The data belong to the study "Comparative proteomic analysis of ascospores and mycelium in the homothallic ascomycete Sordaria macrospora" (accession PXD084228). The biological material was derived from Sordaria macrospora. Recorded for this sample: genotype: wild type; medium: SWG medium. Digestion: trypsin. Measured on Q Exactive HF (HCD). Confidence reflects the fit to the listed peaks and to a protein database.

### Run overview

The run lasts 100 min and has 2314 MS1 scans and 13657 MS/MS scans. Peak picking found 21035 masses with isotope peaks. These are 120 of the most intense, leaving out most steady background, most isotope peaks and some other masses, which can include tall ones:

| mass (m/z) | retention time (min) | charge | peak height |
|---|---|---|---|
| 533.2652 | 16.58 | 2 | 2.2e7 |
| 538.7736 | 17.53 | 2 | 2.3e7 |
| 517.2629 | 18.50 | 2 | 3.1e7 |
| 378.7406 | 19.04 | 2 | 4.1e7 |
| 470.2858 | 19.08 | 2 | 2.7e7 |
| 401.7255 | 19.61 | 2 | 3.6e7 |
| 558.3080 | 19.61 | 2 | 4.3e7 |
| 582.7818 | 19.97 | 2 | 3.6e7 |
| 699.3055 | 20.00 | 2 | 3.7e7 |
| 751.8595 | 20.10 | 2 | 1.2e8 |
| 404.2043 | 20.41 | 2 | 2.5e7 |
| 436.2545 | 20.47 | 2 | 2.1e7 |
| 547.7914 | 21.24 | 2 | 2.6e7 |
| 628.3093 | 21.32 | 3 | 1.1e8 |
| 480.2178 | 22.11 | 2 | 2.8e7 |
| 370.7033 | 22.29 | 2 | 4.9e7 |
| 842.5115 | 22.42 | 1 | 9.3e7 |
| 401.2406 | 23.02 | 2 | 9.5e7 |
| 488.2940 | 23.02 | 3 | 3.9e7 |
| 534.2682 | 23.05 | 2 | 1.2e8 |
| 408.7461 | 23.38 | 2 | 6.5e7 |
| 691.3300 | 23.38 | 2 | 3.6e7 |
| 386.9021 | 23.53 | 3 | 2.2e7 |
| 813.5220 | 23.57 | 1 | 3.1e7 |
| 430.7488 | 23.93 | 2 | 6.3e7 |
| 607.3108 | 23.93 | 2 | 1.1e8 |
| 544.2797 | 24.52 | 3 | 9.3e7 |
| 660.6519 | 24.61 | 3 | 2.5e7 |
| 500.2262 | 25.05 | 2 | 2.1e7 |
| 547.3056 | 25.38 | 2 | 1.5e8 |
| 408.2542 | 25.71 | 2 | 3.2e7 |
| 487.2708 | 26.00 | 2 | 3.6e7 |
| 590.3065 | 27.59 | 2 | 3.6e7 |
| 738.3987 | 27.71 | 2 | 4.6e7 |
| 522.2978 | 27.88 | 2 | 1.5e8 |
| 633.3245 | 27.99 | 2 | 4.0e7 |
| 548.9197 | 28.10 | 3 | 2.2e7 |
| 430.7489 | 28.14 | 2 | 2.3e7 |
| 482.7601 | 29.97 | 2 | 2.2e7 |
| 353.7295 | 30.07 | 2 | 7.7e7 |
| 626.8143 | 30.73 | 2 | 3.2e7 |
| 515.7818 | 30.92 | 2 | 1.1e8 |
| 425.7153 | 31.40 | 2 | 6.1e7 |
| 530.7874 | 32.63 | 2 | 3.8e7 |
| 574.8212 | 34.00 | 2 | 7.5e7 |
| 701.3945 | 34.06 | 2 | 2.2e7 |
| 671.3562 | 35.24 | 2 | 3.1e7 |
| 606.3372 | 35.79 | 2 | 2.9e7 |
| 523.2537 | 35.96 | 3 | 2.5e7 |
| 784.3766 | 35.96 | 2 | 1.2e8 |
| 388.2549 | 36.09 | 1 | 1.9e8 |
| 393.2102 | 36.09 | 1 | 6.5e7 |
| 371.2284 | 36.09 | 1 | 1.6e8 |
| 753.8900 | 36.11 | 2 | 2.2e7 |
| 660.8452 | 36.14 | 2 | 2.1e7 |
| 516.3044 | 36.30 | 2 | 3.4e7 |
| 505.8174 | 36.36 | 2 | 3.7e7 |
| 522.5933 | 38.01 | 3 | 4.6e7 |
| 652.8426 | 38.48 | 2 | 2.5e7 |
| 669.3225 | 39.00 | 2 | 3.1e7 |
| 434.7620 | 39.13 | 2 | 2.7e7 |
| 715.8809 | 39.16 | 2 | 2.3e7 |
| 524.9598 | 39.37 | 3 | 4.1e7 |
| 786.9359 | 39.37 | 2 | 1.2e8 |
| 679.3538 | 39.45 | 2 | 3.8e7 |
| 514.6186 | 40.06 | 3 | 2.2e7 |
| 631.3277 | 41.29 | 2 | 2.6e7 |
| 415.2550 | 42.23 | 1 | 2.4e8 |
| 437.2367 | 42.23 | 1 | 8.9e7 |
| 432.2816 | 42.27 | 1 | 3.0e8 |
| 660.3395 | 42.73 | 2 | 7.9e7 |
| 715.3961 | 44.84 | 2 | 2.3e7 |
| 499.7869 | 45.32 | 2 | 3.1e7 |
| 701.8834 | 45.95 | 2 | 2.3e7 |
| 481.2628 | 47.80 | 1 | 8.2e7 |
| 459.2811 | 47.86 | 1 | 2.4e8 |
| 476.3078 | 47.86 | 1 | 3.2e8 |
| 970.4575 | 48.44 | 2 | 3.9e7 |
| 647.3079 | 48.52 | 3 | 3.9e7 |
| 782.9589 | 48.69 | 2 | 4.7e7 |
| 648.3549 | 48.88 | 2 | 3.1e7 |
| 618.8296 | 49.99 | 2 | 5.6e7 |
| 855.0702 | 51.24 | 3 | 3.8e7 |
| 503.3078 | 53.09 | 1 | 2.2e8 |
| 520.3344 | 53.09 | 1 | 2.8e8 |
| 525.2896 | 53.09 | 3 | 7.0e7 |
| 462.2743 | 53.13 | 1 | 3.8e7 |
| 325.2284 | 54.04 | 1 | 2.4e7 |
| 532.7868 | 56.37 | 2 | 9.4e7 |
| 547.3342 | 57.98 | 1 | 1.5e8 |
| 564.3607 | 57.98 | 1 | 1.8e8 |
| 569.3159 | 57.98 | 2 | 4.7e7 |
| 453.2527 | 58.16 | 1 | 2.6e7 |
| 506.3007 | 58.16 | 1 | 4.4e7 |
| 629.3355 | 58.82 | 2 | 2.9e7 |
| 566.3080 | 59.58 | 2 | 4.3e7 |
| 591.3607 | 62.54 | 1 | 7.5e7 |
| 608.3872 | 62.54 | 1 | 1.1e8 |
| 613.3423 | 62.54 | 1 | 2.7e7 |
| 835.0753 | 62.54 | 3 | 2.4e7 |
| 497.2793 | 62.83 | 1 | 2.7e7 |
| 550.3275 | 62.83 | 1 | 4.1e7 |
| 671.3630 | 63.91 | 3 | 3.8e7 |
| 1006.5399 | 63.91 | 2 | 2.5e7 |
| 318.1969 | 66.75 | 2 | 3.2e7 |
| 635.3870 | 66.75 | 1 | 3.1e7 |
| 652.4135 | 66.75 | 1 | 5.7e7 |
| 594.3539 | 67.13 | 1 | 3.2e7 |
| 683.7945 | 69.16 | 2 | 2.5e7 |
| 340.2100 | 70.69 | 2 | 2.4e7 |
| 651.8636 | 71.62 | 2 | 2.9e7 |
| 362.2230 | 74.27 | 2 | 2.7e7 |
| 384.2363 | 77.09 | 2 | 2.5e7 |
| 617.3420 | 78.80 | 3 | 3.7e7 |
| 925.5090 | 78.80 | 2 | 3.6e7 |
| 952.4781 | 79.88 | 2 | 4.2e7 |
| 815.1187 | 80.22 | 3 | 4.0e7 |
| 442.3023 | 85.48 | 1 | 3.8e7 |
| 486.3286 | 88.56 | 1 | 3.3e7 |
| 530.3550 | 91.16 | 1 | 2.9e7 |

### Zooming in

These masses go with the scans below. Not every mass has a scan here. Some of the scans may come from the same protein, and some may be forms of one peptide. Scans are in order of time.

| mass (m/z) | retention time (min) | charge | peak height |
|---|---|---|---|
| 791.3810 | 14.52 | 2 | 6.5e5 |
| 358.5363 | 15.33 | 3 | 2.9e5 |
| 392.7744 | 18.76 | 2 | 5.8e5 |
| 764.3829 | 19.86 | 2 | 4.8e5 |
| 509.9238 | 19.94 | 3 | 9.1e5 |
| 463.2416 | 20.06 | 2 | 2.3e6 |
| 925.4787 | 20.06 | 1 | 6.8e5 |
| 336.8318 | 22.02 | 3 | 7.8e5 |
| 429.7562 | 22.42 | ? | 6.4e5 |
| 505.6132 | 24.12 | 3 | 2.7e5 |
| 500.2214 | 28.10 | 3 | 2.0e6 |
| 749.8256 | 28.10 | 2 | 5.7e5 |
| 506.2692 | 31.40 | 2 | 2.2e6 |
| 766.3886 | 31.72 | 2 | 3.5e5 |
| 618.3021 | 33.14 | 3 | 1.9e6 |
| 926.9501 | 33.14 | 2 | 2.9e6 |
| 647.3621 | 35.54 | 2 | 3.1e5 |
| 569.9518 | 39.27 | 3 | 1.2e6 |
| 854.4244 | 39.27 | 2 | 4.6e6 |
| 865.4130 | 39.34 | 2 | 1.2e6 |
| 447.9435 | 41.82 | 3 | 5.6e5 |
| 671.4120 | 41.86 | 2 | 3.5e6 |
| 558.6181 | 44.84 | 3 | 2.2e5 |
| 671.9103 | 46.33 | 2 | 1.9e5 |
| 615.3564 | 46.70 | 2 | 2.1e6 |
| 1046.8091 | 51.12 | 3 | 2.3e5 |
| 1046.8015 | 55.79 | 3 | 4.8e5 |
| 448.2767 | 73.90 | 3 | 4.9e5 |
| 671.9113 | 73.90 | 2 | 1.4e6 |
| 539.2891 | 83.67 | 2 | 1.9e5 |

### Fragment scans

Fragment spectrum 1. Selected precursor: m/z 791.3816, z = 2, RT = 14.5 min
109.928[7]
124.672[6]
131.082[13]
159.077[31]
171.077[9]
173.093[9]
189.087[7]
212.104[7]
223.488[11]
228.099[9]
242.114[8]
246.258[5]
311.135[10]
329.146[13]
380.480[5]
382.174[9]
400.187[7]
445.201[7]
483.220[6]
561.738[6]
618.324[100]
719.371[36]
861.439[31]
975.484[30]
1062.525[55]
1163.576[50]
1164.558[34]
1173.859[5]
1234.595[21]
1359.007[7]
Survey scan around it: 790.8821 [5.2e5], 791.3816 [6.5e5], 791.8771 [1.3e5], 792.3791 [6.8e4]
Candidates:
1) SASTATSNAATPSASTR at M+1 [99%]
Source protein: Phosphopantothenate-cysteine ligase (SMACR_05243, A0A8S8ZTD0)
Assigned peaks: 131.08 [a(2)]; 159.08 [b(2)]; 171.08 [ST-H2O internal]; 173.09 [TA internal]; 189.09 [ST internal]; 228.10 [b(3)-H2O]; 329.15 [b(4)-H2O]; 400.19 [b(5)-H2O]; 618.32 [y(6)]; 719.37 [y(7)]; 861.44 [y(9)]; 975.48 [y(10)]; 1062.53 [y(11)]; 1163.58 [y(12)]; 1234.60 [y(13)]

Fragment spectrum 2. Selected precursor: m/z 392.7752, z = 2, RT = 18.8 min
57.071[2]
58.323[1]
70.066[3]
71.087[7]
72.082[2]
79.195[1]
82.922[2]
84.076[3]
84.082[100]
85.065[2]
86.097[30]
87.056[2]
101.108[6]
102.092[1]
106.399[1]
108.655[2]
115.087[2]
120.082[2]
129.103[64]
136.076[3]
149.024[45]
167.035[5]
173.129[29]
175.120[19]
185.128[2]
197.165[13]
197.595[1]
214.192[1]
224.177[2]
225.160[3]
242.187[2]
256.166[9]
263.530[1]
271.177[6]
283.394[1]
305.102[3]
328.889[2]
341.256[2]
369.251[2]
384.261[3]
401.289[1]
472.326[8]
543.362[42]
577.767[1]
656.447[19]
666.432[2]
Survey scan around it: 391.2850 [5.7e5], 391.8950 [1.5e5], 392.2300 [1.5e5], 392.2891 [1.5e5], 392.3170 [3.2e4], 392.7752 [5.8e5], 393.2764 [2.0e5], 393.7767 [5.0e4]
Candidates:
1) KLAALIR [99%]
Source protein: aldehyde dehydrogenase (NAD(+)) (SMACR_03900, A0A8S8ZNS5)
Assigned peaks: 84.08 [imm(K-NH3)]; 86.10 [imm(L/I)]; 101.11 [a(1)]; 175.12 [y(1)]; 214.19 [a(2)]; 224.18 [b(2)-H2O]; 225.16 [b(2)-NH3]; 242.19 [b(2)]; 256.17 [LAA internal]; 271.18 [y(2)-NH3]; 369.25 [LAAL internal]; 384.26 [b(4)]; 401.29 [y(3)]; 472.33 [y(4)]; 543.36 [y(5)]; 656.45 [y(6)]

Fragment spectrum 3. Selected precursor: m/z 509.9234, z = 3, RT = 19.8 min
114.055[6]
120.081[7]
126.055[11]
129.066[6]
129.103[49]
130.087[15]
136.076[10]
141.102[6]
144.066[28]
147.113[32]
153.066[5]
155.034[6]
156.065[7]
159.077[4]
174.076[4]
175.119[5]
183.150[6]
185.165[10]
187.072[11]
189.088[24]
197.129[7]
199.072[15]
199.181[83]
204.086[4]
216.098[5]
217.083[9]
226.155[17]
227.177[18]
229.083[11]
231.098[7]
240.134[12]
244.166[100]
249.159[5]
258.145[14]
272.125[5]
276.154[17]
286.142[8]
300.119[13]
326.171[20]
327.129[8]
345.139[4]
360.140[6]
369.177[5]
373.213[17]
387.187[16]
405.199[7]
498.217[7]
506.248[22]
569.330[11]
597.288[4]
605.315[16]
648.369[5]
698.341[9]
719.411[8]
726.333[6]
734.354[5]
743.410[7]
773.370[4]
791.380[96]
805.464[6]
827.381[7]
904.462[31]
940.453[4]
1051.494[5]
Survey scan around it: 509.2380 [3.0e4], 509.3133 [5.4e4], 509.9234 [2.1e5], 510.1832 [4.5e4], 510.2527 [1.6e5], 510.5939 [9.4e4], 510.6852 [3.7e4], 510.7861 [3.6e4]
Candidates:
1) DTQIEKDEPLDPK [90%]
Source protein: Phosphopantothenate-cysteine ligase (SMACR_05243, A0A8S8ZTD0)
Assigned peaks: 129.10 [y(1)-H2O]; 130.09 [y(1)-NH3]; 147.11 [y(1)]; 189.09 [a(2)]; 199.07 [b(2)-H2O]; 217.08 [b(2)]; 226.16 [y(2)-H2O]; 244.17 [y(2)]; 326.17 [PLD internal]; 327.13 [b(3)-H2O]; 345.14 [b(3)]; 569.33 [y(5)]; 698.34 [b(6)-NH3]
Probably co-isolated: ILGEVTEEK, 2+, precursor 509.28. Ions: 227.18 [b(2)]; 276.15 [y(2)]; 405.20 [y(3)]; 506.25 [y(4)]; 605.32 [y(5)]; 734.35 [y(6)]; 791.38 [y(7)]; 904.46 [y(8)]

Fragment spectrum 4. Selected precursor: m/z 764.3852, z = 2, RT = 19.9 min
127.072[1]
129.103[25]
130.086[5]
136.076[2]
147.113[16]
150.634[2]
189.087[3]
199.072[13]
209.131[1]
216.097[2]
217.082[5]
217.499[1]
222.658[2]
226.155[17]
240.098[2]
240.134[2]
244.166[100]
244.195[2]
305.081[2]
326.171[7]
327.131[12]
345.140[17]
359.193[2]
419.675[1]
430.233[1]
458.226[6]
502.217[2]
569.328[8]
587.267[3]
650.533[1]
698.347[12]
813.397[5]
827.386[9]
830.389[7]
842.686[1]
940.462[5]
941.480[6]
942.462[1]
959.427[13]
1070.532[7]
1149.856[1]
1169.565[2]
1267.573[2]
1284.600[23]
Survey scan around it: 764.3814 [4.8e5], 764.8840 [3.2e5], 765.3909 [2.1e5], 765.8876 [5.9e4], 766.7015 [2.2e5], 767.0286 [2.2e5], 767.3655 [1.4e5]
The same neutral mass as scan 3, in a different charge state and at about the same time. Shared peaks include scan 3's b(2), b(3), y(1), y(2) and y(5).
Candidates:
1) DTQIEKDEPLDPK [99%]
Source protein: Phosphopantothenate-cysteine ligase (SMACR_05243, A0A8S8ZTD0)
Assigned peaks: 129.10 [y(1)-H2O]; 130.09 [y(1)-NH3]; 147.11 [y(1)]; 189.09 [a(2)]; 199.07 [b(2)-H2O]; 217.08 [b(2)]; 226.16 [y(2)-H2O]; 244.17 [y(2)]; 326.17 [PLD internal]; 327.13 [b(3)-H2O]; 345.14 [b(3)]; 359.19 [y(3)]; 430.23 [a(4)]; 458.23 [b(4)]; 502.22 [EKDE internal]; 569.33 [y(5)]; 587.27 [b(5)]; 698.35 [b(6)-NH3]; 813.40 [y(7)]; 830.39 [b(7)]; 941.48 [y(8)]; 959.43 [b(8)]; 1070.53 [y(9)]; 1169.57 [b(10)]; 1267.57 [b(11)-NH3]; 1284.60 [b(11)]

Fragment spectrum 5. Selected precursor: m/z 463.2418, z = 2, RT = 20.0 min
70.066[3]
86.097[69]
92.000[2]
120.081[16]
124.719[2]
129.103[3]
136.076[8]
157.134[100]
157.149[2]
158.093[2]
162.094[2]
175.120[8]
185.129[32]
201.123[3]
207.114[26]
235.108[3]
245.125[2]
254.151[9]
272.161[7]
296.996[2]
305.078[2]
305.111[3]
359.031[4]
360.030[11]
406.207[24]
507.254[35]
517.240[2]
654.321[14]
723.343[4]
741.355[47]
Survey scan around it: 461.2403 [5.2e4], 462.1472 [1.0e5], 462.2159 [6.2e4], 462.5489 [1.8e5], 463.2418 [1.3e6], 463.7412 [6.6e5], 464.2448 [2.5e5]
Candidates:
1) ALSFTGSSR [99%]
Source protein: aldehyde dehydrogenase (NAD(+)) (SMACR_03900, A0A8S8ZNS5)
Assigned peaks: 86.10 [imm(L/I)]; 120.08 [imm(F)]; 157.13 [a(2)]; 158.09 [y(1)-NH3]; 175.12 [y(1)]; 185.13 [b(2)]; 201.12 [LS internal]; 207.11 [SF-CO internal]; 235.11 [SF internal]; 245.13 [y(2)-NH3]; 254.15 [b(3)-H2O]; 272.16 [b(3)]; 406.21 [y(4)]; 507.25 [y(5)]; 654.32 [y(6)]; 723.34 [y(7)-H2O]; 741.36 [y(7)]

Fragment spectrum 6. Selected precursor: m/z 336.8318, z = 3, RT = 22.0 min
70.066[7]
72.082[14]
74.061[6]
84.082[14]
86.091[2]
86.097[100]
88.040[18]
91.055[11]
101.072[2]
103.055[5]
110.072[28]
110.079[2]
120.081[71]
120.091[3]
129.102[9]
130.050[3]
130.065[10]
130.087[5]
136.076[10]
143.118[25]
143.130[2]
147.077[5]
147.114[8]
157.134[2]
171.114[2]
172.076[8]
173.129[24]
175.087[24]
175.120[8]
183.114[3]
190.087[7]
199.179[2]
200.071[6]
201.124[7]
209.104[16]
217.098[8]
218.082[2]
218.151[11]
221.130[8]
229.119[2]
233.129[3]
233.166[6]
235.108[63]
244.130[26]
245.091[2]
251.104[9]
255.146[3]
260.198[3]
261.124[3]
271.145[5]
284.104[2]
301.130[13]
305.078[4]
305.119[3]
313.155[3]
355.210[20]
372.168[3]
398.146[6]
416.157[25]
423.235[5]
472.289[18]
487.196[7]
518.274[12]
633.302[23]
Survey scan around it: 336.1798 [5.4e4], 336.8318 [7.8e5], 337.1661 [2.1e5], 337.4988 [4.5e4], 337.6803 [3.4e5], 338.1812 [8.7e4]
Candidates:
1) DFIDYHAK [98%]
Source protein: Phosphopantothenate-cysteine ligase (SMACR_05243, A0A8S8ZTD0)
Assigned peaks: 74.06 [y(1)^2]; 84.08 [imm(K-NH3)]; 86.10 [imm(L/I)]; 88.04 [a(1)]; 110.07 [imm(H)]; 120.08 [imm(F)]; 129.10 [y(1)-H2O]; 130.09 [y(1)-NH3]; 136.08 [imm(Y)]; 147.11 [y(1)]; 201.12 [y(2)-NH3]; 209.10 [HA internal]; 218.15 [y(2)]; 229.12 [ID internal]; 235.11 [a(2)]; 245.09 [b(2)-H2O]; 301.13 [YH internal]; 355.21 [y(3)]; 372.17 [YHA internal]; 416.16 [DYH internal]; 487.20 [DYHA internal]; 518.27 [y(4)]; 633.30 [y(5)]

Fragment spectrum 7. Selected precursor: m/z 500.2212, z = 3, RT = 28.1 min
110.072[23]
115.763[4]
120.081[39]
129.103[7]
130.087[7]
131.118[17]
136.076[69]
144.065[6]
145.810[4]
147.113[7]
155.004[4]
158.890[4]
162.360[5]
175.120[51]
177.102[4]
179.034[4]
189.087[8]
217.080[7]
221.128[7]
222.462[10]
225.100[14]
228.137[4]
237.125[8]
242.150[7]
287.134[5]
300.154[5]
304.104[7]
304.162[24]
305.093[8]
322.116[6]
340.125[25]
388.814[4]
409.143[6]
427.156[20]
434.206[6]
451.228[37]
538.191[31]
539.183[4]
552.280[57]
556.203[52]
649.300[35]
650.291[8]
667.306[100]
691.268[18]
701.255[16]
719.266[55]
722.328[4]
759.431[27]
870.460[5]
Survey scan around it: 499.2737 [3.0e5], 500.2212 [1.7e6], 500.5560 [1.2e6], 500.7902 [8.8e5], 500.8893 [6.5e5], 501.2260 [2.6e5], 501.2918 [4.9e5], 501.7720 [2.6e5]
Candidates:
1) DSHSEYIDTFER [99%]
Source protein: Phosphopantothenate-cysteine ligase (SMACR_05243, A0A8S8ZTD0)
Assigned peaks: 110.07 [imm(H)]; 120.08 [imm(F)]; 136.08 [imm(Y)]; 175.12 [y(1)]; 189.09 [SE-CO internal]; 217.08 [SE internal]; 225.10 [SH internal]; 287.13 [y(2)-NH3]; 304.16 [y(2)]; 322.12 [b(3)-H2O]; 340.13 [b(3)]; 409.14 [b(4)-H2O]; 427.16 [b(4)]; 434.21 [y(3)-NH3]; 451.23 [y(3)]; 538.19 [b(5)-H2O]; 552.28 [y(4)]; 556.20 [b(5)]; 649.30 [y(5)-H2O]; 667.31 [y(5)]; 691.27 [a(6)]; 701.26 [b(6)-H2O]; 719.27 [b(6)]

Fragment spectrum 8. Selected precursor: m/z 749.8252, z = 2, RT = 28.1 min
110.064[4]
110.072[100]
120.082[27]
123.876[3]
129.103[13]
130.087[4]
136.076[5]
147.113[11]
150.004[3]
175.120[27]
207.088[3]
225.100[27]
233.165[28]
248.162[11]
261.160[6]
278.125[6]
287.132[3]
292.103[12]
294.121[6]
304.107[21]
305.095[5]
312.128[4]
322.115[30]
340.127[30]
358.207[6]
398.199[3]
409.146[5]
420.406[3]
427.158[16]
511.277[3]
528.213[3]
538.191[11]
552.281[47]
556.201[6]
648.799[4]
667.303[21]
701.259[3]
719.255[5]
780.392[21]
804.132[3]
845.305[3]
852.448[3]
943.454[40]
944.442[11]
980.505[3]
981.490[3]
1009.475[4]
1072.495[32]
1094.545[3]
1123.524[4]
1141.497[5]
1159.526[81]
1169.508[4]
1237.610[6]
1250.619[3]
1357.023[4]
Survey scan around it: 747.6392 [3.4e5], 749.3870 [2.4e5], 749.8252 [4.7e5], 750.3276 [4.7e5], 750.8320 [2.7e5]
Same neutral mass as scan 7, at another charge and at about the same time. The peaks in common include scan 7's b(3), b(4), b(5), b(6), y(1), y(4) and y(5).
Candidates:
1) DSHSEYIDTFER [99%]
Source protein: Phosphopantothenate-cysteine ligase (SMACR_05243, A0A8S8ZTD0)
Assigned peaks: 110.07 [imm(H)]; 120.08 [imm(F)]; 136.08 [imm(Y)]; 175.12 [y(1)]; 207.09 [SH-H2O internal]; 225.10 [SH internal]; 287.13 [y(2)-NH3]; 312.13 [a(3)]; 322.12 [b(3)-H2O]; 340.13 [b(3)]; 409.15 [b(4)-H2O]; 427.16 [b(4)]; 538.19 [b(5)-H2O]; 552.28 [y(4)]; 556.20 [b(5)]; 648.80 [y(10)^2]; 667.30 [y(5)]; 701.26 [b(6)-H2O]; 719.26 [b(6)]; 780.39 [y(6)]; 943.45 [y(7)]; 1072.50 [y(8)]; 1159.53 [y(9)]

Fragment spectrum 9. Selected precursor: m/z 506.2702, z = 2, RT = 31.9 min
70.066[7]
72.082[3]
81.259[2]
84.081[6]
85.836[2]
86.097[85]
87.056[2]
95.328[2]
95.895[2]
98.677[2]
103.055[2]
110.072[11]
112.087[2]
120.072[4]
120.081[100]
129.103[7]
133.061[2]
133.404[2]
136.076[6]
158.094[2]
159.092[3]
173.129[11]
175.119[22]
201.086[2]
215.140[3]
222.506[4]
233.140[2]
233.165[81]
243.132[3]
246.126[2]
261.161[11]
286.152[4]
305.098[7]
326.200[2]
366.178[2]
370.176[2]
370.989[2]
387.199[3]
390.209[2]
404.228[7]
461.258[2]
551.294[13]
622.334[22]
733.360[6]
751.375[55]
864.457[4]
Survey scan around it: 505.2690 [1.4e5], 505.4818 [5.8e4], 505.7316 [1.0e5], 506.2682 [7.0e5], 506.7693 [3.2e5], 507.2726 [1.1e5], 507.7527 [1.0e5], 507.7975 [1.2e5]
Candidates:
1) FIEAFTQR [99%]
Source protein: aldehyde dehydrogenase (NAD(+)) (SMACR_03900, A0A8S8ZNS5)
Assigned peaks: 86.10 [imm(L/I)]; 112.09 [imm(R-NH3)]; 120.08 [imm(F)]; 158.09 [y(1)-NH3]; 175.12 [y(1)]; 201.09 [EA internal]; 215.14 [IE-CO internal]; 233.17 [a(2)]; 243.13 [IE internal]; 261.16 [b(2)]; 286.15 [y(2)-NH3]; 387.20 [y(3)-NH3]; 390.21 [b(3)]; 404.23 [y(3)]; 551.29 [y(4)]; 622.33 [y(5)]; 733.36 [y(6)-H2O]; 751.38 [y(6)]; 864.46 [y(7)]

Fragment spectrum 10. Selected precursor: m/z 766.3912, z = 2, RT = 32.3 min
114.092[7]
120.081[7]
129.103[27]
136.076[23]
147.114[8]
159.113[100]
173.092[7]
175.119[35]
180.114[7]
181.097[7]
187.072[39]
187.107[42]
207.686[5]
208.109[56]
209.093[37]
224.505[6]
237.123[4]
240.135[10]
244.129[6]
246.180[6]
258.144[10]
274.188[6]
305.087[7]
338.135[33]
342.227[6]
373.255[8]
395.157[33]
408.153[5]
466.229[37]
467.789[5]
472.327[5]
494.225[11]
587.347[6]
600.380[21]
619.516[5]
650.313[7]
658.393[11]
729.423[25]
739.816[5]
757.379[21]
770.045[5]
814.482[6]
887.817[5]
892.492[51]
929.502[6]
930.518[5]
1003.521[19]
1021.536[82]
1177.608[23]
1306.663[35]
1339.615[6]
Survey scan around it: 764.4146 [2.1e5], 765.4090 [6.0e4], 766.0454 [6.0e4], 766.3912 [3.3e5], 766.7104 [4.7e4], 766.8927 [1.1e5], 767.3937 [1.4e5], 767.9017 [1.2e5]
Candidates:
1) QPEGVEYEQVVVR [99%]
Source protein: Dolichyl-diphosphooligosaccharide--protein glycosyltransferase subunit 1 (SMACR_05819, A0A8S8ZKJ2)
Assigned peaks: 136.08 [imm(Y)]; 175.12 [y(1)]; 187.07 [EG internal]; 208.11 [b(2)-H2O]; 209.09 [b(2)-NH3]; 274.19 [y(2)]; 338.14 [b(3)-NH3]; 373.26 [y(3)]; 395.16 [b(4)-NH3]; 472.33 [y(4)]; 494.23 [b(5)-NH3]; 600.38 [y(5)]; 729.42 [y(6)]; 757.38 [precursor-H2O^2]; 892.49 [y(7)]; 1003.52 [y(8)-H2O]; 1021.54 [y(8)]; 1177.61 [y(10)]; 1306.66 [y(11)]

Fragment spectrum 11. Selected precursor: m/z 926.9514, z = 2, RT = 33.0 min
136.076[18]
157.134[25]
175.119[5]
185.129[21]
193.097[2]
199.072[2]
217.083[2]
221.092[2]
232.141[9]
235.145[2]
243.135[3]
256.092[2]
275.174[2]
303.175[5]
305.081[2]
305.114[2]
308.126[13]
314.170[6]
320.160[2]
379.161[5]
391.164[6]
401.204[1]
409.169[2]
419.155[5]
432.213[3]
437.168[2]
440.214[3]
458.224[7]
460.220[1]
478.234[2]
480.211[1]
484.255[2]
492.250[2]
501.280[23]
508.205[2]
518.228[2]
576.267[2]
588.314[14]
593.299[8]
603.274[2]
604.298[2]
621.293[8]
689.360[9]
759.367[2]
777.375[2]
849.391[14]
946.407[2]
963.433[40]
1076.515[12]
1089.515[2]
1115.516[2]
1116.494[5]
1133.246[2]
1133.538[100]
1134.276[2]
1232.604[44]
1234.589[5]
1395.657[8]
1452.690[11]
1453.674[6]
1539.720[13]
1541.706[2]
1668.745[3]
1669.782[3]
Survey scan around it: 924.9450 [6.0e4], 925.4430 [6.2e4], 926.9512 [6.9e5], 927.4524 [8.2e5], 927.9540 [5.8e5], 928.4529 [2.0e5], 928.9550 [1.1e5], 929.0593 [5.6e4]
Candidates:
1) ALESGYVGINC(cam)TSPTAGR [99%]
Source protein: aldehyde dehydrogenase (NAD(+)) (SMACR_03900, A0A8S8ZNS5)
Assigned peaks: 136.08 [imm(Y)]; 157.13 [a(2)]; 175.12 [y(1)]; 185.13 [b(2)]; 193.10 [GY-CO internal]; 199.07 [ES-H2O internal]; 217.08 [ES internal]; 221.09 [GY internal]; 232.14 [y(2)]; 243.14 [LE internal]; 303.18 [y(3)]; 308.13 [SGY internal]; 314.17 [b(3)]; 320.16 [GYV internal]; 401.20 [b(4)]; 437.17 [ESGY internal]; 440.21 [b(5)-H2O]; 458.22 [b(5)]; 484.26 [y(5)-NH3]; 501.28 [y(5)]; 588.31 [y(6)]; 603.27 [b(6)-H2O]; 621.29 [b(6)]; 689.36 [y(7)]; 759.37 [b(8)-H2O]; 777.38 [b(8)]; 849.39 [y(8)]; 946.41 [y(9)-NH3]; 963.43 [y(9)]; 1076.52 [y(10)]; 1115.52 [y(11)-H2O]; 1116.49 [y(11)-NH3]; 1133.54 [y(11)]; 1232.60 [y(12)]; 1395.66 [y(13)]; 1452.69 [y(14)]; 1539.72 [y(15)]; 1668.75 [y(16)]

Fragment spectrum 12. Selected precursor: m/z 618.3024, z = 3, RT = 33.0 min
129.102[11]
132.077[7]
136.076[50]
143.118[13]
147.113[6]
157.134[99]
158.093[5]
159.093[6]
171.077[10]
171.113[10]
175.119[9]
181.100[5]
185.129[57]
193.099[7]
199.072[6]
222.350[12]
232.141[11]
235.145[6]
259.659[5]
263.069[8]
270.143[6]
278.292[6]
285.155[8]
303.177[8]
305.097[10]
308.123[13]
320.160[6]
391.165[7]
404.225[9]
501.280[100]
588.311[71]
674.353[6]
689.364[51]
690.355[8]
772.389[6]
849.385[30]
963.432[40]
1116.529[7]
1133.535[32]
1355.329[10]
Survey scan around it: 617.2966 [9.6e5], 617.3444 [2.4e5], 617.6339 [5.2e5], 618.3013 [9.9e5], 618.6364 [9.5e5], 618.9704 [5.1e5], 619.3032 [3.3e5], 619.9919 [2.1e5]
Same neutral mass as scan 11, in a different charge state and at about the same time. Recurring here: scan 11's y(2), y(3), y(5), y(6), y(7), y(8), y(9) and y(11).
Candidates:
1) ALESGYVGINC(cam)TSPTAGR [99%]
Source protein: aldehyde dehydrogenase (NAD(+)) (SMACR_03900, A0A8S8ZNS5)
Assigned peaks: 136.08 [imm(Y)]; 143.12 [GI-CO internal]; 157.13 [a(2)]; 158.09 [y(1)-NH3]; 171.11 [GI internal]; 175.12 [y(1)]; 185.13 [b(2)]; 232.14 [y(2)]; 270.14 [PTA internal]; 285.16 [GIN internal]; 303.18 [y(3)]; 308.12 [SGY internal]; 320.16 [GYV internal]; 404.23 [y(4)]; 501.28 [y(5)]; 588.31 [y(6)]; 689.36 [y(7)]; 849.39 [y(8)]; 963.43 [y(9)]; 1133.54 [y(11)]

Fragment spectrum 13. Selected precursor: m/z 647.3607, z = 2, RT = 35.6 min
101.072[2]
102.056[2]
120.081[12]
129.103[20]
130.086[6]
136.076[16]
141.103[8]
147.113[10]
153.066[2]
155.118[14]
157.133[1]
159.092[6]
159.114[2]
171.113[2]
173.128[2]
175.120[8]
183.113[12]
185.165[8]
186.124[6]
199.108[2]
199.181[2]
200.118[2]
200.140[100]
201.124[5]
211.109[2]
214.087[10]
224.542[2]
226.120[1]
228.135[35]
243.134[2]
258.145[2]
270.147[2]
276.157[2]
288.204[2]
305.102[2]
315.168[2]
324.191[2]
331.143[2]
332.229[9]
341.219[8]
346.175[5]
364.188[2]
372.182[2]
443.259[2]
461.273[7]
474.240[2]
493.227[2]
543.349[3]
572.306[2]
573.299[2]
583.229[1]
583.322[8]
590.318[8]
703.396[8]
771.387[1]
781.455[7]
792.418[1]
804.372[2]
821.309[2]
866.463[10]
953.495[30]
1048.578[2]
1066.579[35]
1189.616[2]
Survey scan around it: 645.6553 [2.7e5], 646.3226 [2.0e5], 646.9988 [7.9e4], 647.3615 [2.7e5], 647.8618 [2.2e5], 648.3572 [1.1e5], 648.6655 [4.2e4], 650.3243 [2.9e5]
Candidates:
1) NILSYIEEGKK [99%]
Source protein: aldehyde dehydrogenase (NAD(+)) (SMACR_03900, A0A8S8ZNS5)
Assigned peaks: 102.06 [imm(E)]; 129.10 [y(1)-H2O]; 130.09 [y(1)-NH3]; 136.08 [imm(Y)]; 147.11 [y(1)]; 173.13 [LS-CO internal]; 183.11 [LS-H2O internal]; 186.12 [GK internal]; 200.14 [a(2)]; 201.12 [LS internal]; 211.11 [b(2)-NH3]; 228.14 [b(2)]; 243.13 [IE internal]; 315.17 [EGK internal]; 324.19 [b(3)-NH3]; 332.23 [y(3)]; 341.22 [b(3)]; 346.18 [LSY-H2O internal]; 364.19 [LSY internal]; 443.26 [y(4)-H2O]; 461.27 [y(4)]; 493.23 [SYIE internal]; 572.31 [y(5)-H2O]; 573.30 [b(5)-H2O]; 590.32 [y(5)]; 703.40 [y(6)]; 866.46 [y(7)]; 953.50 [y(8)]; 1048.58 [y(9)-H2O]; 1066.58 [y(9)]

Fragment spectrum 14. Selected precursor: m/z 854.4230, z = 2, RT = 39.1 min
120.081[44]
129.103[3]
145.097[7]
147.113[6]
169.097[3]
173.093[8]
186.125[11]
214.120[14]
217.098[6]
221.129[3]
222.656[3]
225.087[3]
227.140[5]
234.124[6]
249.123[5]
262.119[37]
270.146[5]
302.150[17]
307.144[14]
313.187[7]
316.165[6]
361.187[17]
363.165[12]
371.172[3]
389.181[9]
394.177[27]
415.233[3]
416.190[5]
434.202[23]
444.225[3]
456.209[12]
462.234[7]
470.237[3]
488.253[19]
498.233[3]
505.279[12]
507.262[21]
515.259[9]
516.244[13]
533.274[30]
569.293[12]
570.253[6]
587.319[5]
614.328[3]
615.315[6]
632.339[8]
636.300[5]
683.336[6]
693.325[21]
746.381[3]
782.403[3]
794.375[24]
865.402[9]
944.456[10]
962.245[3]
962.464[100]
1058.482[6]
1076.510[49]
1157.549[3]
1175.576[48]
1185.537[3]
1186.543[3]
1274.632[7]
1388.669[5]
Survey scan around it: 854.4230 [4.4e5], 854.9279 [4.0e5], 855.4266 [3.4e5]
Candidates:
1) ATFNVVNPATGEISC(cam)K [99%]
Source protein: aldehyde dehydrogenase (NAD(+)) (SMACR_03900, A0A8S8ZNS5)
Assigned peaks: 120.08 [imm(F)]; 129.10 [y(1)-H2O]; 145.10 [a(2)]; 147.11 [y(1)]; 169.10 [PA internal]; 173.09 [b(2)]; 186.13 [NV-CO internal]; 214.12 [NV internal]; 221.13 [TF-CO internal]; 234.12 [FN-CO internal]; 249.12 [TF internal]; 262.12 [FN internal]; 270.15 [PAT internal]; 302.15 [b(3)-H2O]; 307.14 [y(2)]; 313.19 [NVV internal]; 361.19 [FNV internal]; 363.17 [TFN internal]; 394.18 [y(3)]; 416.19 [b(4)-H2O]; 434.20 [b(4)]; 456.21 [PATGE internal]; 462.23 [TFNV internal]; 505.28 [a(5)]; 507.26 [y(4)]; 515.26 [b(5)-H2O]; 516.24 [b(5)-NH3]; 533.27 [b(5)]; 569.29 [PATGEI internal]; 614.33 [b(6)-H2O]; 615.32 [b(6)-NH3]; 632.34 [b(6)]; 636.30 [y(5)]; 693.33 [y(6)]; 746.38 [b(7)]; 794.38 [y(7)]; 865.40 [y(8)]; 944.46 [y(9)-H2O]; 962.46 [y(9)]; 1058.48 [y(10)-H2O]; 1076.51 [y(10)]; 1157.55 [y(11)-H2O]; 1175.58 [y(11)]; 1274.63 [y(12)]; 1388.67 [y(13)]

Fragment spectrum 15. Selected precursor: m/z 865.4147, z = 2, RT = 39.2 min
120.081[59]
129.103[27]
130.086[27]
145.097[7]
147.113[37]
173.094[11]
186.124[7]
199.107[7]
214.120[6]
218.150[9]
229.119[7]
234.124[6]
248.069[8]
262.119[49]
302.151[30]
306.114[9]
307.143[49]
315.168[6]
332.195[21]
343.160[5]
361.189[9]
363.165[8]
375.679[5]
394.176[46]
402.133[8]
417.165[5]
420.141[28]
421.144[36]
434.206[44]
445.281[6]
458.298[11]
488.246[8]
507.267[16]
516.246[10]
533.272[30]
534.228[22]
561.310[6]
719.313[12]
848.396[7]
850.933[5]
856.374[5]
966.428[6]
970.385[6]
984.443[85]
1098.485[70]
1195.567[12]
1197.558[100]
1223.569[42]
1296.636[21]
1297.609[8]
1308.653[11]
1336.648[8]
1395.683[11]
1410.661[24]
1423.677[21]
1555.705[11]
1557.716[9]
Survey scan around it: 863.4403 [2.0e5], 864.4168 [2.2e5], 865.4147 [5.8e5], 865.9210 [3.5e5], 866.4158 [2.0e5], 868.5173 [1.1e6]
Compared with scan 14, this peptide measures about 21.98 Da heavier. The peaks in common include scan 14's b(2), b(4), b(5), y(1), y(2), y(3) and y(4). Shifted by that mass: that scan's y(9) to 984.44, y(10) to 1098.49, y(11) to 1197.56, y(12) to 1296.64, y(13) to 1410.66.
Candidates:
1) ATFNVVNPATGEISC(cam)K, carrying a sodium ion in place of a proton (+21.982 Da) at an undetermined site [90%]
Source protein: aldehyde dehydrogenase (NAD(+)) (SMACR_03900, A0A8S8ZNS5)
Assigned peaks: 120.08 [imm(F)]; 129.10 [y(1)-H2O]; 130.09 [y(1)-NH3]; 145.10 [a(2)]; 147.11 [y(1)]; 173.09 [b(2)]; 186.12 [NV-CO internal]; 214.12 [NV internal]; 234.12 [FN-CO internal]; 248.07 [SC(cam) internal]; 262.12 [FN internal]; 302.15 [b(3)-H2O]; 307.14 [y(2)]; 361.19 [FNV internal]; 363.17 [TFN internal]; 394.18 [y(3)]; 434.21 [b(4)]; 507.27 [y(4)]; 516.25 [b(5)-NH3]; 533.27 [b(5)]; 966.43 [y(9)-H2O]; 984.44 [y(9)]; 1098.49 [y(10)]; 1195.57 [a(12)]; 1197.56 [y(11)]; 1223.57 [b(12)]; 1296.64 [y(12)]; 1308.65 [a(13)]; 1336.65 [b(13)]; 1395.68 [a(14)]; 1410.66 [y(13)]; 1423.68 [b(14)]; 1557.72 [y(14)]

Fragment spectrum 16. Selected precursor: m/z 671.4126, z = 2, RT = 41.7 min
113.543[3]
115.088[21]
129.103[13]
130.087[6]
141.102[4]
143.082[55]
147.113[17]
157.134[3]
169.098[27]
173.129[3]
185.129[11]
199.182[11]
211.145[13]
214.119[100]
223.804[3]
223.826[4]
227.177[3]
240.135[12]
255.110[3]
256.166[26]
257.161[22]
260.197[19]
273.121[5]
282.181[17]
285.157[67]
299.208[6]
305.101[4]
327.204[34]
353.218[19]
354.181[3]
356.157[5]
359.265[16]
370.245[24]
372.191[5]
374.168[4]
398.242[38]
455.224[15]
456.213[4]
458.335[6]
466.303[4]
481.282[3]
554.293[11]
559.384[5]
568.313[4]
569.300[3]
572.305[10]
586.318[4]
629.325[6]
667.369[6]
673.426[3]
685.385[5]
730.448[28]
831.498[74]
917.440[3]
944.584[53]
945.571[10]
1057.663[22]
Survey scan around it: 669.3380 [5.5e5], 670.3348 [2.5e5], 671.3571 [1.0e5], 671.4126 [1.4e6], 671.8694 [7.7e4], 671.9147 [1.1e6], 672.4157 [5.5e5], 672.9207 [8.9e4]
Candidates:
1) AAAALITGNTVVLK [99%]
Source protein: aldehyde dehydrogenase (NAD(+)) (SMACR_03900, A0A8S8ZNS5)
Assigned peaks: 115.09 [a(2)]; 129.10 [y(1)-H2O]; 130.09 [y(1)-NH3]; 143.08 [b(2)]; 147.11 [y(1)]; 157.13 [AL-CO internal]; 185.13 [AL internal]; 199.18 [LI-CO internal]; 214.12 [b(3)]; 227.18 [LI internal]; 255.11 [TGN-H2O internal]; 256.17 [AAL internal]; 257.16 [a(4)]; 260.20 [y(2)]; 273.12 [TGN internal]; 285.16 [b(4)]; 327.20 [AAAL internal]; 359.27 [y(3)]; 370.25 [a(5)]; 372.19 [GNTV internal]; 374.17 [TGNT internal]; 398.24 [b(5)]; 458.34 [y(4)]; 559.38 [y(5)]; 673.43 [y(6)]; 730.45 [y(7)]; 831.50 [y(8)]; 944.58 [y(9)]; 1057.66 [y(10)]

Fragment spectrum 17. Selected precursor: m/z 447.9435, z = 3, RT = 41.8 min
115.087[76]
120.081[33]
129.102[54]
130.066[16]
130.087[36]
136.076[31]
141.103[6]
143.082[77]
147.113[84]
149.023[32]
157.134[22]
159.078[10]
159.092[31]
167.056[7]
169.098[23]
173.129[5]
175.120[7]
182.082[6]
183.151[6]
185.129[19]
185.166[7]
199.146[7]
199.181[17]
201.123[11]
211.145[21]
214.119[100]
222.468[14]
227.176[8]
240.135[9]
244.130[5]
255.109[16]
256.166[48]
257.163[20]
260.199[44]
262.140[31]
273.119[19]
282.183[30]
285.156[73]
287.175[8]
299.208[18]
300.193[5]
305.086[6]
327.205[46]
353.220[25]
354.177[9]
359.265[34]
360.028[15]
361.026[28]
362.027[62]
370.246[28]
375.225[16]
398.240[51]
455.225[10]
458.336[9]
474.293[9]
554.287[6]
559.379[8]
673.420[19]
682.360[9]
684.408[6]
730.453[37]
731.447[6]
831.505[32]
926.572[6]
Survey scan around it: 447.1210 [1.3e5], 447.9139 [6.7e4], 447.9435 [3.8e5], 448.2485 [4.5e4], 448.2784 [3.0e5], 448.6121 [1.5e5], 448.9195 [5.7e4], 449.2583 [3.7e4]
Same neutral mass as scan 16, at another charge and at about the same time. The peaks in common include scan 16's y(1), y(2), y(3), y(4), y(5), y(6), y(7) and y(8).
Candidates:
1) AAAALITGNTVVLK [99%]
Source protein: aldehyde dehydrogenase (NAD(+)) (SMACR_03900, A0A8S8ZNS5)
Assigned peaks: 115.09 [a(2)]; 129.10 [y(1)-H2O]; 130.09 [y(1)-NH3]; 143.08 [b(2)]; 147.11 [y(1)]; 157.13 [AL-CO internal]; 159.08 [TG internal]; 173.13 [TV-CO internal]; 185.13 [AL internal]; 199.15 [VV internal]; 199.18 [LI-CO internal]; 201.12 [TV internal]; 214.12 [b(3)]; 227.18 [LI internal]; 255.11 [TGN-H2O internal]; 256.17 [AAL internal]; 257.16 [a(4)]; 260.20 [y(2)]; 273.12 [TGN internal]; 282.18 [TVV-H2O internal]; 285.16 [b(4)]; 300.19 [TVV internal]; 327.21 [AAAL internal]; 359.27 [y(3)]; 370.25 [a(5)]; 398.24 [b(5)]; 458.34 [y(4)]; 559.38 [y(5)]; 673.42 [y(6)]; 730.45 [y(7)]; 831.51 [y(8)]; 926.57 [y(9)-H2O]

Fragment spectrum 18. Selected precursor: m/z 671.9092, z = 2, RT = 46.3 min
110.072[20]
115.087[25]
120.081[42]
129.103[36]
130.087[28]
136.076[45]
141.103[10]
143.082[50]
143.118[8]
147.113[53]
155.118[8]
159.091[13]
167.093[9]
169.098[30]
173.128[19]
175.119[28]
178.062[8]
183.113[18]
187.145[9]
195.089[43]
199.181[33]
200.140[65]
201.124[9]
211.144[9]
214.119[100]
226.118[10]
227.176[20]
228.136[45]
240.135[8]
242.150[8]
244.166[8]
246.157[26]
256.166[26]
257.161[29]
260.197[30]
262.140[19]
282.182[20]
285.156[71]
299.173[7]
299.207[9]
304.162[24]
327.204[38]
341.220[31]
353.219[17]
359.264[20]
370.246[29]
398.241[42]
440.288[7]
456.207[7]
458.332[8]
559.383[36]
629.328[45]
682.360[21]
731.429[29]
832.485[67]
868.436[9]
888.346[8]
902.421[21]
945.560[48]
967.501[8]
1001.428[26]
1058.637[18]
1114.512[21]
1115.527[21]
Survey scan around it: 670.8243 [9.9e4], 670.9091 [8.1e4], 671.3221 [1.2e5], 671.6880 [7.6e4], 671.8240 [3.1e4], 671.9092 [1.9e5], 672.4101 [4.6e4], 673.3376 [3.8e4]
Compared with scan 16, this peptide measures about 0.99 Da heavier. Shared peaks include scan 16's b(3), b(4), b(5), y(1), y(2), y(3), y(4) and y(5). Shifted by that mass: scan 16's y(7) to 731.43, y(8) to 832.49, y(9) to 945.56, y(10) to 1058.64.
Candidates:
1) AAAALITGN(deam)TVVLK [98%]
Source protein: aldehyde dehydrogenase (NAD(+)) (SMACR_03900, A0A8S8ZNS5)
Assigned peaks: 115.09 [a(2)]; 129.10 [y(1)-H2O]; 130.09 [y(1)-NH3]; 143.08 [b(2)]; 147.11 [y(1)]; 214.12 [b(3)]; 256.17 [AAL internal]; 257.16 [a(4)]; 260.20 [y(2)]; 285.16 [b(4)]; 327.20 [AAAL internal]; 359.26 [y(3)]; 370.25 [a(5)]; 398.24 [b(5)]; 458.33 [y(4)]; 559.38 [y(5)]; 731.43 [y(7)]; 832.49 [y(8)]; 868.44 [b(10)-NH3]; 945.56 [y(9)]; 967.50 [b(11)-NH3]; 1058.64 [y(10)]

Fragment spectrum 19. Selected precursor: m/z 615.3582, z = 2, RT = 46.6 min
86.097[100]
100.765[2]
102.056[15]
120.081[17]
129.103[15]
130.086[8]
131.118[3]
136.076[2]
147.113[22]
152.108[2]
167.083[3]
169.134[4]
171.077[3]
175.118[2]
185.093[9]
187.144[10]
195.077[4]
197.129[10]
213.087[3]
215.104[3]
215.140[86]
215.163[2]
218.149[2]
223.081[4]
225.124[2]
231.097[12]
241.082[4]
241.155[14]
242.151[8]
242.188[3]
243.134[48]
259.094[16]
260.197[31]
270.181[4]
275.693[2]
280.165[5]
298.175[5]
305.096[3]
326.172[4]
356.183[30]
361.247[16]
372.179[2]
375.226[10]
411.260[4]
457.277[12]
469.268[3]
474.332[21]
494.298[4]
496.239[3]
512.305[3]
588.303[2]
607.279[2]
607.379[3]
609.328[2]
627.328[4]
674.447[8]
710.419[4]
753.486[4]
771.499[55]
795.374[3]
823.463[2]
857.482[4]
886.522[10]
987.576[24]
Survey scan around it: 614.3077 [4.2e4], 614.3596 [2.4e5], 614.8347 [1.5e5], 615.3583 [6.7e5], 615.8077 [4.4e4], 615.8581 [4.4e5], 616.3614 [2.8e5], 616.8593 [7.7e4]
Candidates:
1) LETDPSILTLK [99%]
Source protein: Phosphopantothenate-cysteine ligase (SMACR_05243, A0A8S8ZTD0)
Assigned peaks: 86.10 [imm(L/I)]; 102.06 [imm(E)]; 129.10 [y(1)-H2O]; 130.09 [y(1)-NH3]; 147.11 [y(1)]; 167.08 [PS-H2O internal]; 185.09 [PS internal]; 213.09 [DP internal]; 215.14 [a(2)]; 225.12 [b(2)-H2O]; 231.10 [ET internal]; 242.19 [y(2)-H2O]; 243.13 [b(2)]; 260.20 [y(2)]; 280.17 [PSI-H2O internal]; 298.18 [PSI internal]; 326.17 [b(3)-H2O]; 361.25 [y(3)]; 411.26 [PSIL internal]; 474.33 [y(4)]; 494.30 [y(9)^2]; 674.45 [y(6)]; 753.49 [y(7)-H2O]; 771.50 [y(7)]; 886.52 [y(8)]; 987.58 [y(9)]

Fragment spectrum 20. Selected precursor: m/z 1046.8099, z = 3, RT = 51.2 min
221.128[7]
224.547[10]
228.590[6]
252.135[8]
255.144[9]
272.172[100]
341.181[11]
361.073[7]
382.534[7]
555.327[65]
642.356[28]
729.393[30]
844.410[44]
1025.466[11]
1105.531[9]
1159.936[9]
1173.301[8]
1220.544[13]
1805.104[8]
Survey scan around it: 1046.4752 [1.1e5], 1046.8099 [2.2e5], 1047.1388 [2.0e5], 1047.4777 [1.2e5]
Candidates:
1) ATPAPGSGNGSGSGVVDEETFDNFDSSPSVPR at M+1 [70%]
2) ATPAPGSGN(deam)GSGSGVVDEETFDNFDSSPSVPR [20%]
Either deamidation, or the instrument picked a heavier isotope.
Source protein: Phosphopantothenate-cysteine ligase (SMACR_05243, A0A8S8ZTD0)
Assigned peaks under the best match: 221.13 [y(4)-NH3^2]; 252.14 [b(3)-H2O]; 255.14 [y(2)-NH3]; 272.17 [y(2)]; 341.18 [b(4)]; 555.33 [y(5)]; 642.36 [y(6)]; 729.39 [y(7)]; 844.41 [y(8)]; 1105.53 [y(10)]; 1220.54 [y(11)]

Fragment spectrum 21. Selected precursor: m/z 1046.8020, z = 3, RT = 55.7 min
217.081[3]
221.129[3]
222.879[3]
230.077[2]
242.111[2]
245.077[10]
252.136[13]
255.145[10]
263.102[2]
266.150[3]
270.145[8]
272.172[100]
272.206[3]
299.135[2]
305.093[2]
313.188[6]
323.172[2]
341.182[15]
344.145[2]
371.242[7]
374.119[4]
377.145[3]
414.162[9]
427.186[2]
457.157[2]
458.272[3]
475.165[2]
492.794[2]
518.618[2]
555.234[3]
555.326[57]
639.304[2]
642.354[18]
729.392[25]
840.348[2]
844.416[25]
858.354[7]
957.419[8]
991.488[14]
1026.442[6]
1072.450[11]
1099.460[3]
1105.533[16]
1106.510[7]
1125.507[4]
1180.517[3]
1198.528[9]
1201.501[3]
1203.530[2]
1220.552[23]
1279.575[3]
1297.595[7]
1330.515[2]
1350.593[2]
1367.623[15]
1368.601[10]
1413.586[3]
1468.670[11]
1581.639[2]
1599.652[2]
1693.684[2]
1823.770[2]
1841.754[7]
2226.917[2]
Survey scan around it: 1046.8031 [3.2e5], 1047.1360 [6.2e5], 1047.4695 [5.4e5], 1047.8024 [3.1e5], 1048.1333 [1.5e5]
Candidates:
1) ATPAPGSGN(deam)GSGSGVVDEETFDNFDSSPSVPR [90%]
Source protein: Phosphopantothenate-cysteine ligase (SMACR_05243, A0A8S8ZTD0)
Assigned peaks: 217.08 [DE-CO internal]; 221.13 [y(4)-NH3^2]; 230.08 [DN internal]; 242.11 [PGS internal]; 245.08 [DE internal]; 252.14 [b(3)-H2O]; 255.15 [y(2)-NH3]; 263.10 [FD internal]; 266.15 [PAP internal]; 270.15 [b(3)]; 272.17 [y(2)]; 299.14 [PGSG internal]; 313.19 [a(4)]; 323.17 [b(4)-H2O]; 341.18 [b(4)]; 344.15 [VDE internal]; 371.24 [y(3)]; 374.12 [DEE internal]; 377.15 [FDN internal]; 414.16 [PGSGN(deam) internal]; 458.27 [y(4)]; 475.17 [DEET internal]; 555.33 [y(5)]; 639.30 [b(8)]; 642.35 [y(6)]; 729.39 [y(7)]; 844.42 [y(8)]; 991.49 [y(9)]; 1099.46 [b(14)]; 1105.53 [y(10)]; 1180.52 [b(15)-H2O]; 1198.53 [b(15)]; 1203.53 [y(11)-NH3]; 1220.55 [y(11)]; 1279.58 [b(16)-H2O]; 1297.60 [b(16)]; 1350.59 [y(12)-NH3]; 1367.62 [y(12)]; 1468.67 [y(13)]; 1823.77 [y(16)-H2O]; 1841.75 [y(16)]

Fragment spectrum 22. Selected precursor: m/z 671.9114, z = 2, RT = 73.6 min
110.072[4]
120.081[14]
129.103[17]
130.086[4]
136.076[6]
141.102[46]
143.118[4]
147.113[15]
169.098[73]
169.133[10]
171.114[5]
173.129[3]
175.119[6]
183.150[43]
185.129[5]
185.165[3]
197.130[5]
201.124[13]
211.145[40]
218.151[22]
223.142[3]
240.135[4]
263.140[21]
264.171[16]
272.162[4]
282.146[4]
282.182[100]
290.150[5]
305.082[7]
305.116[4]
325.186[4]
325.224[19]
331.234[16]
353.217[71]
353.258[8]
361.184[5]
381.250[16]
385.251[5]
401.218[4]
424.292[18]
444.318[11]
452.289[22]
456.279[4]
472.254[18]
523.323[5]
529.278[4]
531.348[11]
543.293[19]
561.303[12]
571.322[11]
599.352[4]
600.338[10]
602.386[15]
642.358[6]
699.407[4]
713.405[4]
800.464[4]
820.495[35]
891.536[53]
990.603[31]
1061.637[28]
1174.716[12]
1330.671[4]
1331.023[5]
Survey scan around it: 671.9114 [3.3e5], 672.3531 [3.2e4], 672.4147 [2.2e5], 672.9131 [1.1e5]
Candidates:
1) APLAVAFAASLIAK [99%]
Source protein: aldehyde dehydrogenase (NAD(+)) (SMACR_03900, A0A8S8ZNS5)
Assigned peaks: 120.08 [imm(F)]; 129.10 [y(1)-H2O]; 130.09 [y(1)-NH3]; 141.10 [a(2)]; 143.12 [AV-CO internal]; 147.11 [y(1)]; 169.10 [b(2)]; 171.11 [AV internal]; 183.15 [PL-CO internal]; 185.13 [LA internal]; 201.12 [y(2)-NH3]; 211.15 [PL internal]; 218.15 [y(2)]; 264.17 [b(3)-H2O]; 272.16 [ASL internal]; 282.18 [b(3)]; 290.15 [AFA internal]; 325.22 [a(4)]; 331.23 [y(3)]; 353.22 [b(4)]; 381.25 [PLAV internal]; 424.29 [a(5)]; 444.32 [y(4)]; 452.29 [b(5)]; 523.32 [b(6)]; 531.35 [y(5)]; 599.35 [PLAVAF internal]; 602.39 [y(6)]; 820.50 [y(8)]; 891.54 [y(9)]; 990.60 [y(10)]; 1061.64 [y(11)]; 1174.72 [y(12)]

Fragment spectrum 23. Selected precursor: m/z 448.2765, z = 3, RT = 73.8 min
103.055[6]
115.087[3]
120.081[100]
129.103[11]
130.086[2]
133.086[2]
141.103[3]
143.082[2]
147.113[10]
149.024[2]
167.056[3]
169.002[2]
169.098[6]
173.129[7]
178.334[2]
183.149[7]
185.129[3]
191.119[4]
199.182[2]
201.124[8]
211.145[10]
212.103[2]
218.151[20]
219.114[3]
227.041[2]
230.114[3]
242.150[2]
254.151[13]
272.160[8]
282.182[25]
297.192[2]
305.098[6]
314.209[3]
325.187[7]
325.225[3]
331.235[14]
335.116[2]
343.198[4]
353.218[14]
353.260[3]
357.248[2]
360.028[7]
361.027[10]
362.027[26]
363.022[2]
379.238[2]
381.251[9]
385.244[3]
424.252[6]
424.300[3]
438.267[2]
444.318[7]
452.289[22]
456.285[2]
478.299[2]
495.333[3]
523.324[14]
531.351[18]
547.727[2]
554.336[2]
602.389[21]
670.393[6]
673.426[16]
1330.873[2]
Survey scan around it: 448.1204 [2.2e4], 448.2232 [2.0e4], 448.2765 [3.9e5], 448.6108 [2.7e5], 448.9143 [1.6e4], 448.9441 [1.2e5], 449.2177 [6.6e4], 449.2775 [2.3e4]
The same neutral mass as scan 22, in a different charge state and at about the same time. Recurring here: that scan's b(5), b(6), y(1), y(2), y(3), y(4), y(5) and y(6).
Candidates:
1) APLAVAFAASLIAK [99%]
Source protein: aldehyde dehydrogenase (NAD(+)) (SMACR_03900, A0A8S8ZNS5)
Assigned peaks: 115.09 [AA-CO internal]; 120.08 [imm(F)]; 129.10 [y(1)-H2O]; 130.09 [y(1)-NH3]; 141.10 [a(2)]; 143.08 [AA internal]; 147.11 [y(1)]; 169.10 [b(2)]; 183.15 [PL-CO internal]; 185.13 [LA internal]; 191.12 [AF-CO internal]; 201.12 [y(2)-NH3]; 211.15 [PL internal]; 212.10 [AAS-H2O internal]; 218.15 [y(2)]; 219.11 [AF internal]; 230.11 [AAS internal]; 242.15 [AVA internal]; 254.15 [ASL-H2O internal]; 272.16 [ASL internal]; 282.18 [b(3)]; 314.21 [y(3)-NH3]; 325.23 [a(4)]; 331.24 [y(3)]; 343.20 [AASL internal]; 353.22 [b(4)]; 381.25 [PLAV internal]; 385.24 [ASLI internal]; 444.32 [y(4)]; 452.29 [b(5)]; 495.33 [a(6)]; 523.32 [b(6)]; 531.35 [y(5)]; 602.39 [y(6)]; 670.39 [b(7)]; 673.43 [y(7)]

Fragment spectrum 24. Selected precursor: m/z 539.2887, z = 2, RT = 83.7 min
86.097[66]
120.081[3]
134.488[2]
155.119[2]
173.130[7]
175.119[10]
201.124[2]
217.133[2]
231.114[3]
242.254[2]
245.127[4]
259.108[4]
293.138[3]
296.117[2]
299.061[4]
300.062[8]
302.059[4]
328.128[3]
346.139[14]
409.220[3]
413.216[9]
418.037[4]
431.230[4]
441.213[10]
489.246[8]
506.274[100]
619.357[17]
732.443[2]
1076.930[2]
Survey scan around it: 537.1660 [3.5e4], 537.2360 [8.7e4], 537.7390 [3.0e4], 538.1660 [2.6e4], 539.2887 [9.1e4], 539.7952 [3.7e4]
Candidates:
1) (pyro)-QFSLLPFSR [99%]
Source protein: Phosphopantothenate-cysteine ligase (SMACR_05243, A0A8S8ZTD0)
Assigned peaks: 86.10 [imm(L/I)]; 120.08 [imm(F)]; 173.13 [SL-CO internal]; 175.12 [y(1)]; 201.12 [SL internal]; 231.11 [a(2)]; 245.13 [y(2)-NH3]; 259.11 [b(2)]; 328.13 [b(3)-H2O]; 346.14 [b(3)]; 409.22 [y(3)]; 441.21 [b(4)-H2O]; 489.25 [y(4)-NH3]; 506.27 [y(4)]; 619.36 [y(5)]; 732.44 [y(6)]

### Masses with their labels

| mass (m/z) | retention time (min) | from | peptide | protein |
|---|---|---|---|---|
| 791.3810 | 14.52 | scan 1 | SASTATSNAATPSASTR at M+1 | Phosphopantothenate-cysteine ligase (A0A8S8ZTD0) |
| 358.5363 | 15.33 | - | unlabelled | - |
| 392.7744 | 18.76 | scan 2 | KLAALIR | aldehyde dehydrogenase (NAD(+)) (A0A8S8ZNS5) |
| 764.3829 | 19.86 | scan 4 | DTQIEKDEPLDPK | Phosphopantothenate-cysteine ligase (A0A8S8ZTD0) |
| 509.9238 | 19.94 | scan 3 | DTQIEKDEPLDPK | Phosphopantothenate-cysteine ligase (A0A8S8ZTD0) |
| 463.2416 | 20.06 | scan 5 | ALSFTGSSR | aldehyde dehydrogenase (NAD(+)) (A0A8S8ZNS5) |
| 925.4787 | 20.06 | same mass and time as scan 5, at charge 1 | ALSFTGSSR | aldehyde dehydrogenase (NAD(+)) (A0A8S8ZNS5) |
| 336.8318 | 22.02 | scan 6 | DFIDYHAK | Phosphopantothenate-cysteine ligase (A0A8S8ZTD0) |
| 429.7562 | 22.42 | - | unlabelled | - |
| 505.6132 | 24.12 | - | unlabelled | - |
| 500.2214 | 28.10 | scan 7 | DSHSEYIDTFER | Phosphopantothenate-cysteine ligase (A0A8S8ZTD0) |
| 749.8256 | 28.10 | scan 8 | DSHSEYIDTFER | Phosphopantothenate-cysteine ligase (A0A8S8ZTD0) |
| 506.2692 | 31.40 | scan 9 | FIEAFTQR | aldehyde dehydrogenase (NAD(+)) (A0A8S8ZNS5) |
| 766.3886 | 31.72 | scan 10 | QPEGVEYEQVVVR | Dolichyl-diphosphooligosaccharide--protein glycosyltransferase subunit 1 (A0A8S8ZKJ2) |
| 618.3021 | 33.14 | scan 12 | ALESGYVGINC(cam)TSPTAGR | aldehyde dehydrogenase (NAD(+)) (A0A8S8ZNS5) |
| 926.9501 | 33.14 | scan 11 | ALESGYVGINC(cam)TSPTAGR | aldehyde dehydrogenase (NAD(+)) (A0A8S8ZNS5) |
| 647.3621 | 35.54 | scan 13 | NILSYIEEGKK | aldehyde dehydrogenase (NAD(+)) (A0A8S8ZNS5) |
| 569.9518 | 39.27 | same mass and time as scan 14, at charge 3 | ATFNVVNPATGEISC(cam)K | aldehyde dehydrogenase (NAD(+)) (A0A8S8ZNS5) |
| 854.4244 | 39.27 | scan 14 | ATFNVVNPATGEISC(cam)K | aldehyde dehydrogenase (NAD(+)) (A0A8S8ZNS5) |
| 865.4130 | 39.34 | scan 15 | ATFNVVNPATGEISC(cam)K with a sodium ion in place of a proton (+21.982 Da) (unlocalised) | aldehyde dehydrogenase (NAD(+)) (A0A8S8ZNS5) |
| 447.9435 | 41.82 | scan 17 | AAAALITGNTVVLK | aldehyde dehydrogenase (NAD(+)) (A0A8S8ZNS5) |
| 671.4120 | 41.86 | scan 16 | AAAALITGNTVVLK | aldehyde dehydrogenase (NAD(+)) (A0A8S8ZNS5) |
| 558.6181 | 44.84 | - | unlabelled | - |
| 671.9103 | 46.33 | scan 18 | AAAALITGN(deam)TVVLK | aldehyde dehydrogenase (NAD(+)) (A0A8S8ZNS5) |
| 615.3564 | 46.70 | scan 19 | LETDPSILTLK | Phosphopantothenate-cysteine ligase (A0A8S8ZTD0) |
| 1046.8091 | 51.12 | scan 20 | ATPAPGSGNGSGSGVVDEETFDNFDSSPSVPR at M+1 (uncertain) | Phosphopantothenate-cysteine ligase (A0A8S8ZTD0) |
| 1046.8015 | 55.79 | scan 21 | ATPAPGSGN(deam)GSGSGVVDEETFDNFDSSPSVPR | Phosphopantothenate-cysteine ligase (A0A8S8ZTD0) |
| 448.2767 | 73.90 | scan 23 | APLAVAFAASLIAK | aldehyde dehydrogenase (NAD(+)) (A0A8S8ZNS5) |
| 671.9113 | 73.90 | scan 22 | APLAVAFAASLIAK | aldehyde dehydrogenase (NAD(+)) (A0A8S8ZNS5) |
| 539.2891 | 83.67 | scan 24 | (pyro)-QFSLLPFSR | Phosphopantothenate-cysteine ligase (A0A8S8ZTD0) |

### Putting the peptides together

- Scans 1, 3, 4, 6, 7, 8, 19, 20, 21 and 24: 7 peptides of Phosphopantothenate-cysteine ligase (SMACR_05243, A0A8S8ZTD0). These scans cover residues 41-48, 102-110, 222-270, 303-313, 371-383 and 404-415 of its 426 residues.
- Scans 2, 5, 9, 11, 12, 13, 14, 15, 16, 17, 18, 22 and 23: 8 peptides of aldehyde dehydrogenase (NAD(+)) (SMACR_03900, A0A8S8ZNS5). These scans cover residues 29-44, 81-87, 168-181, 186-199, 229-237, 307-314, 341-351 and 435-452 of its 491 residues.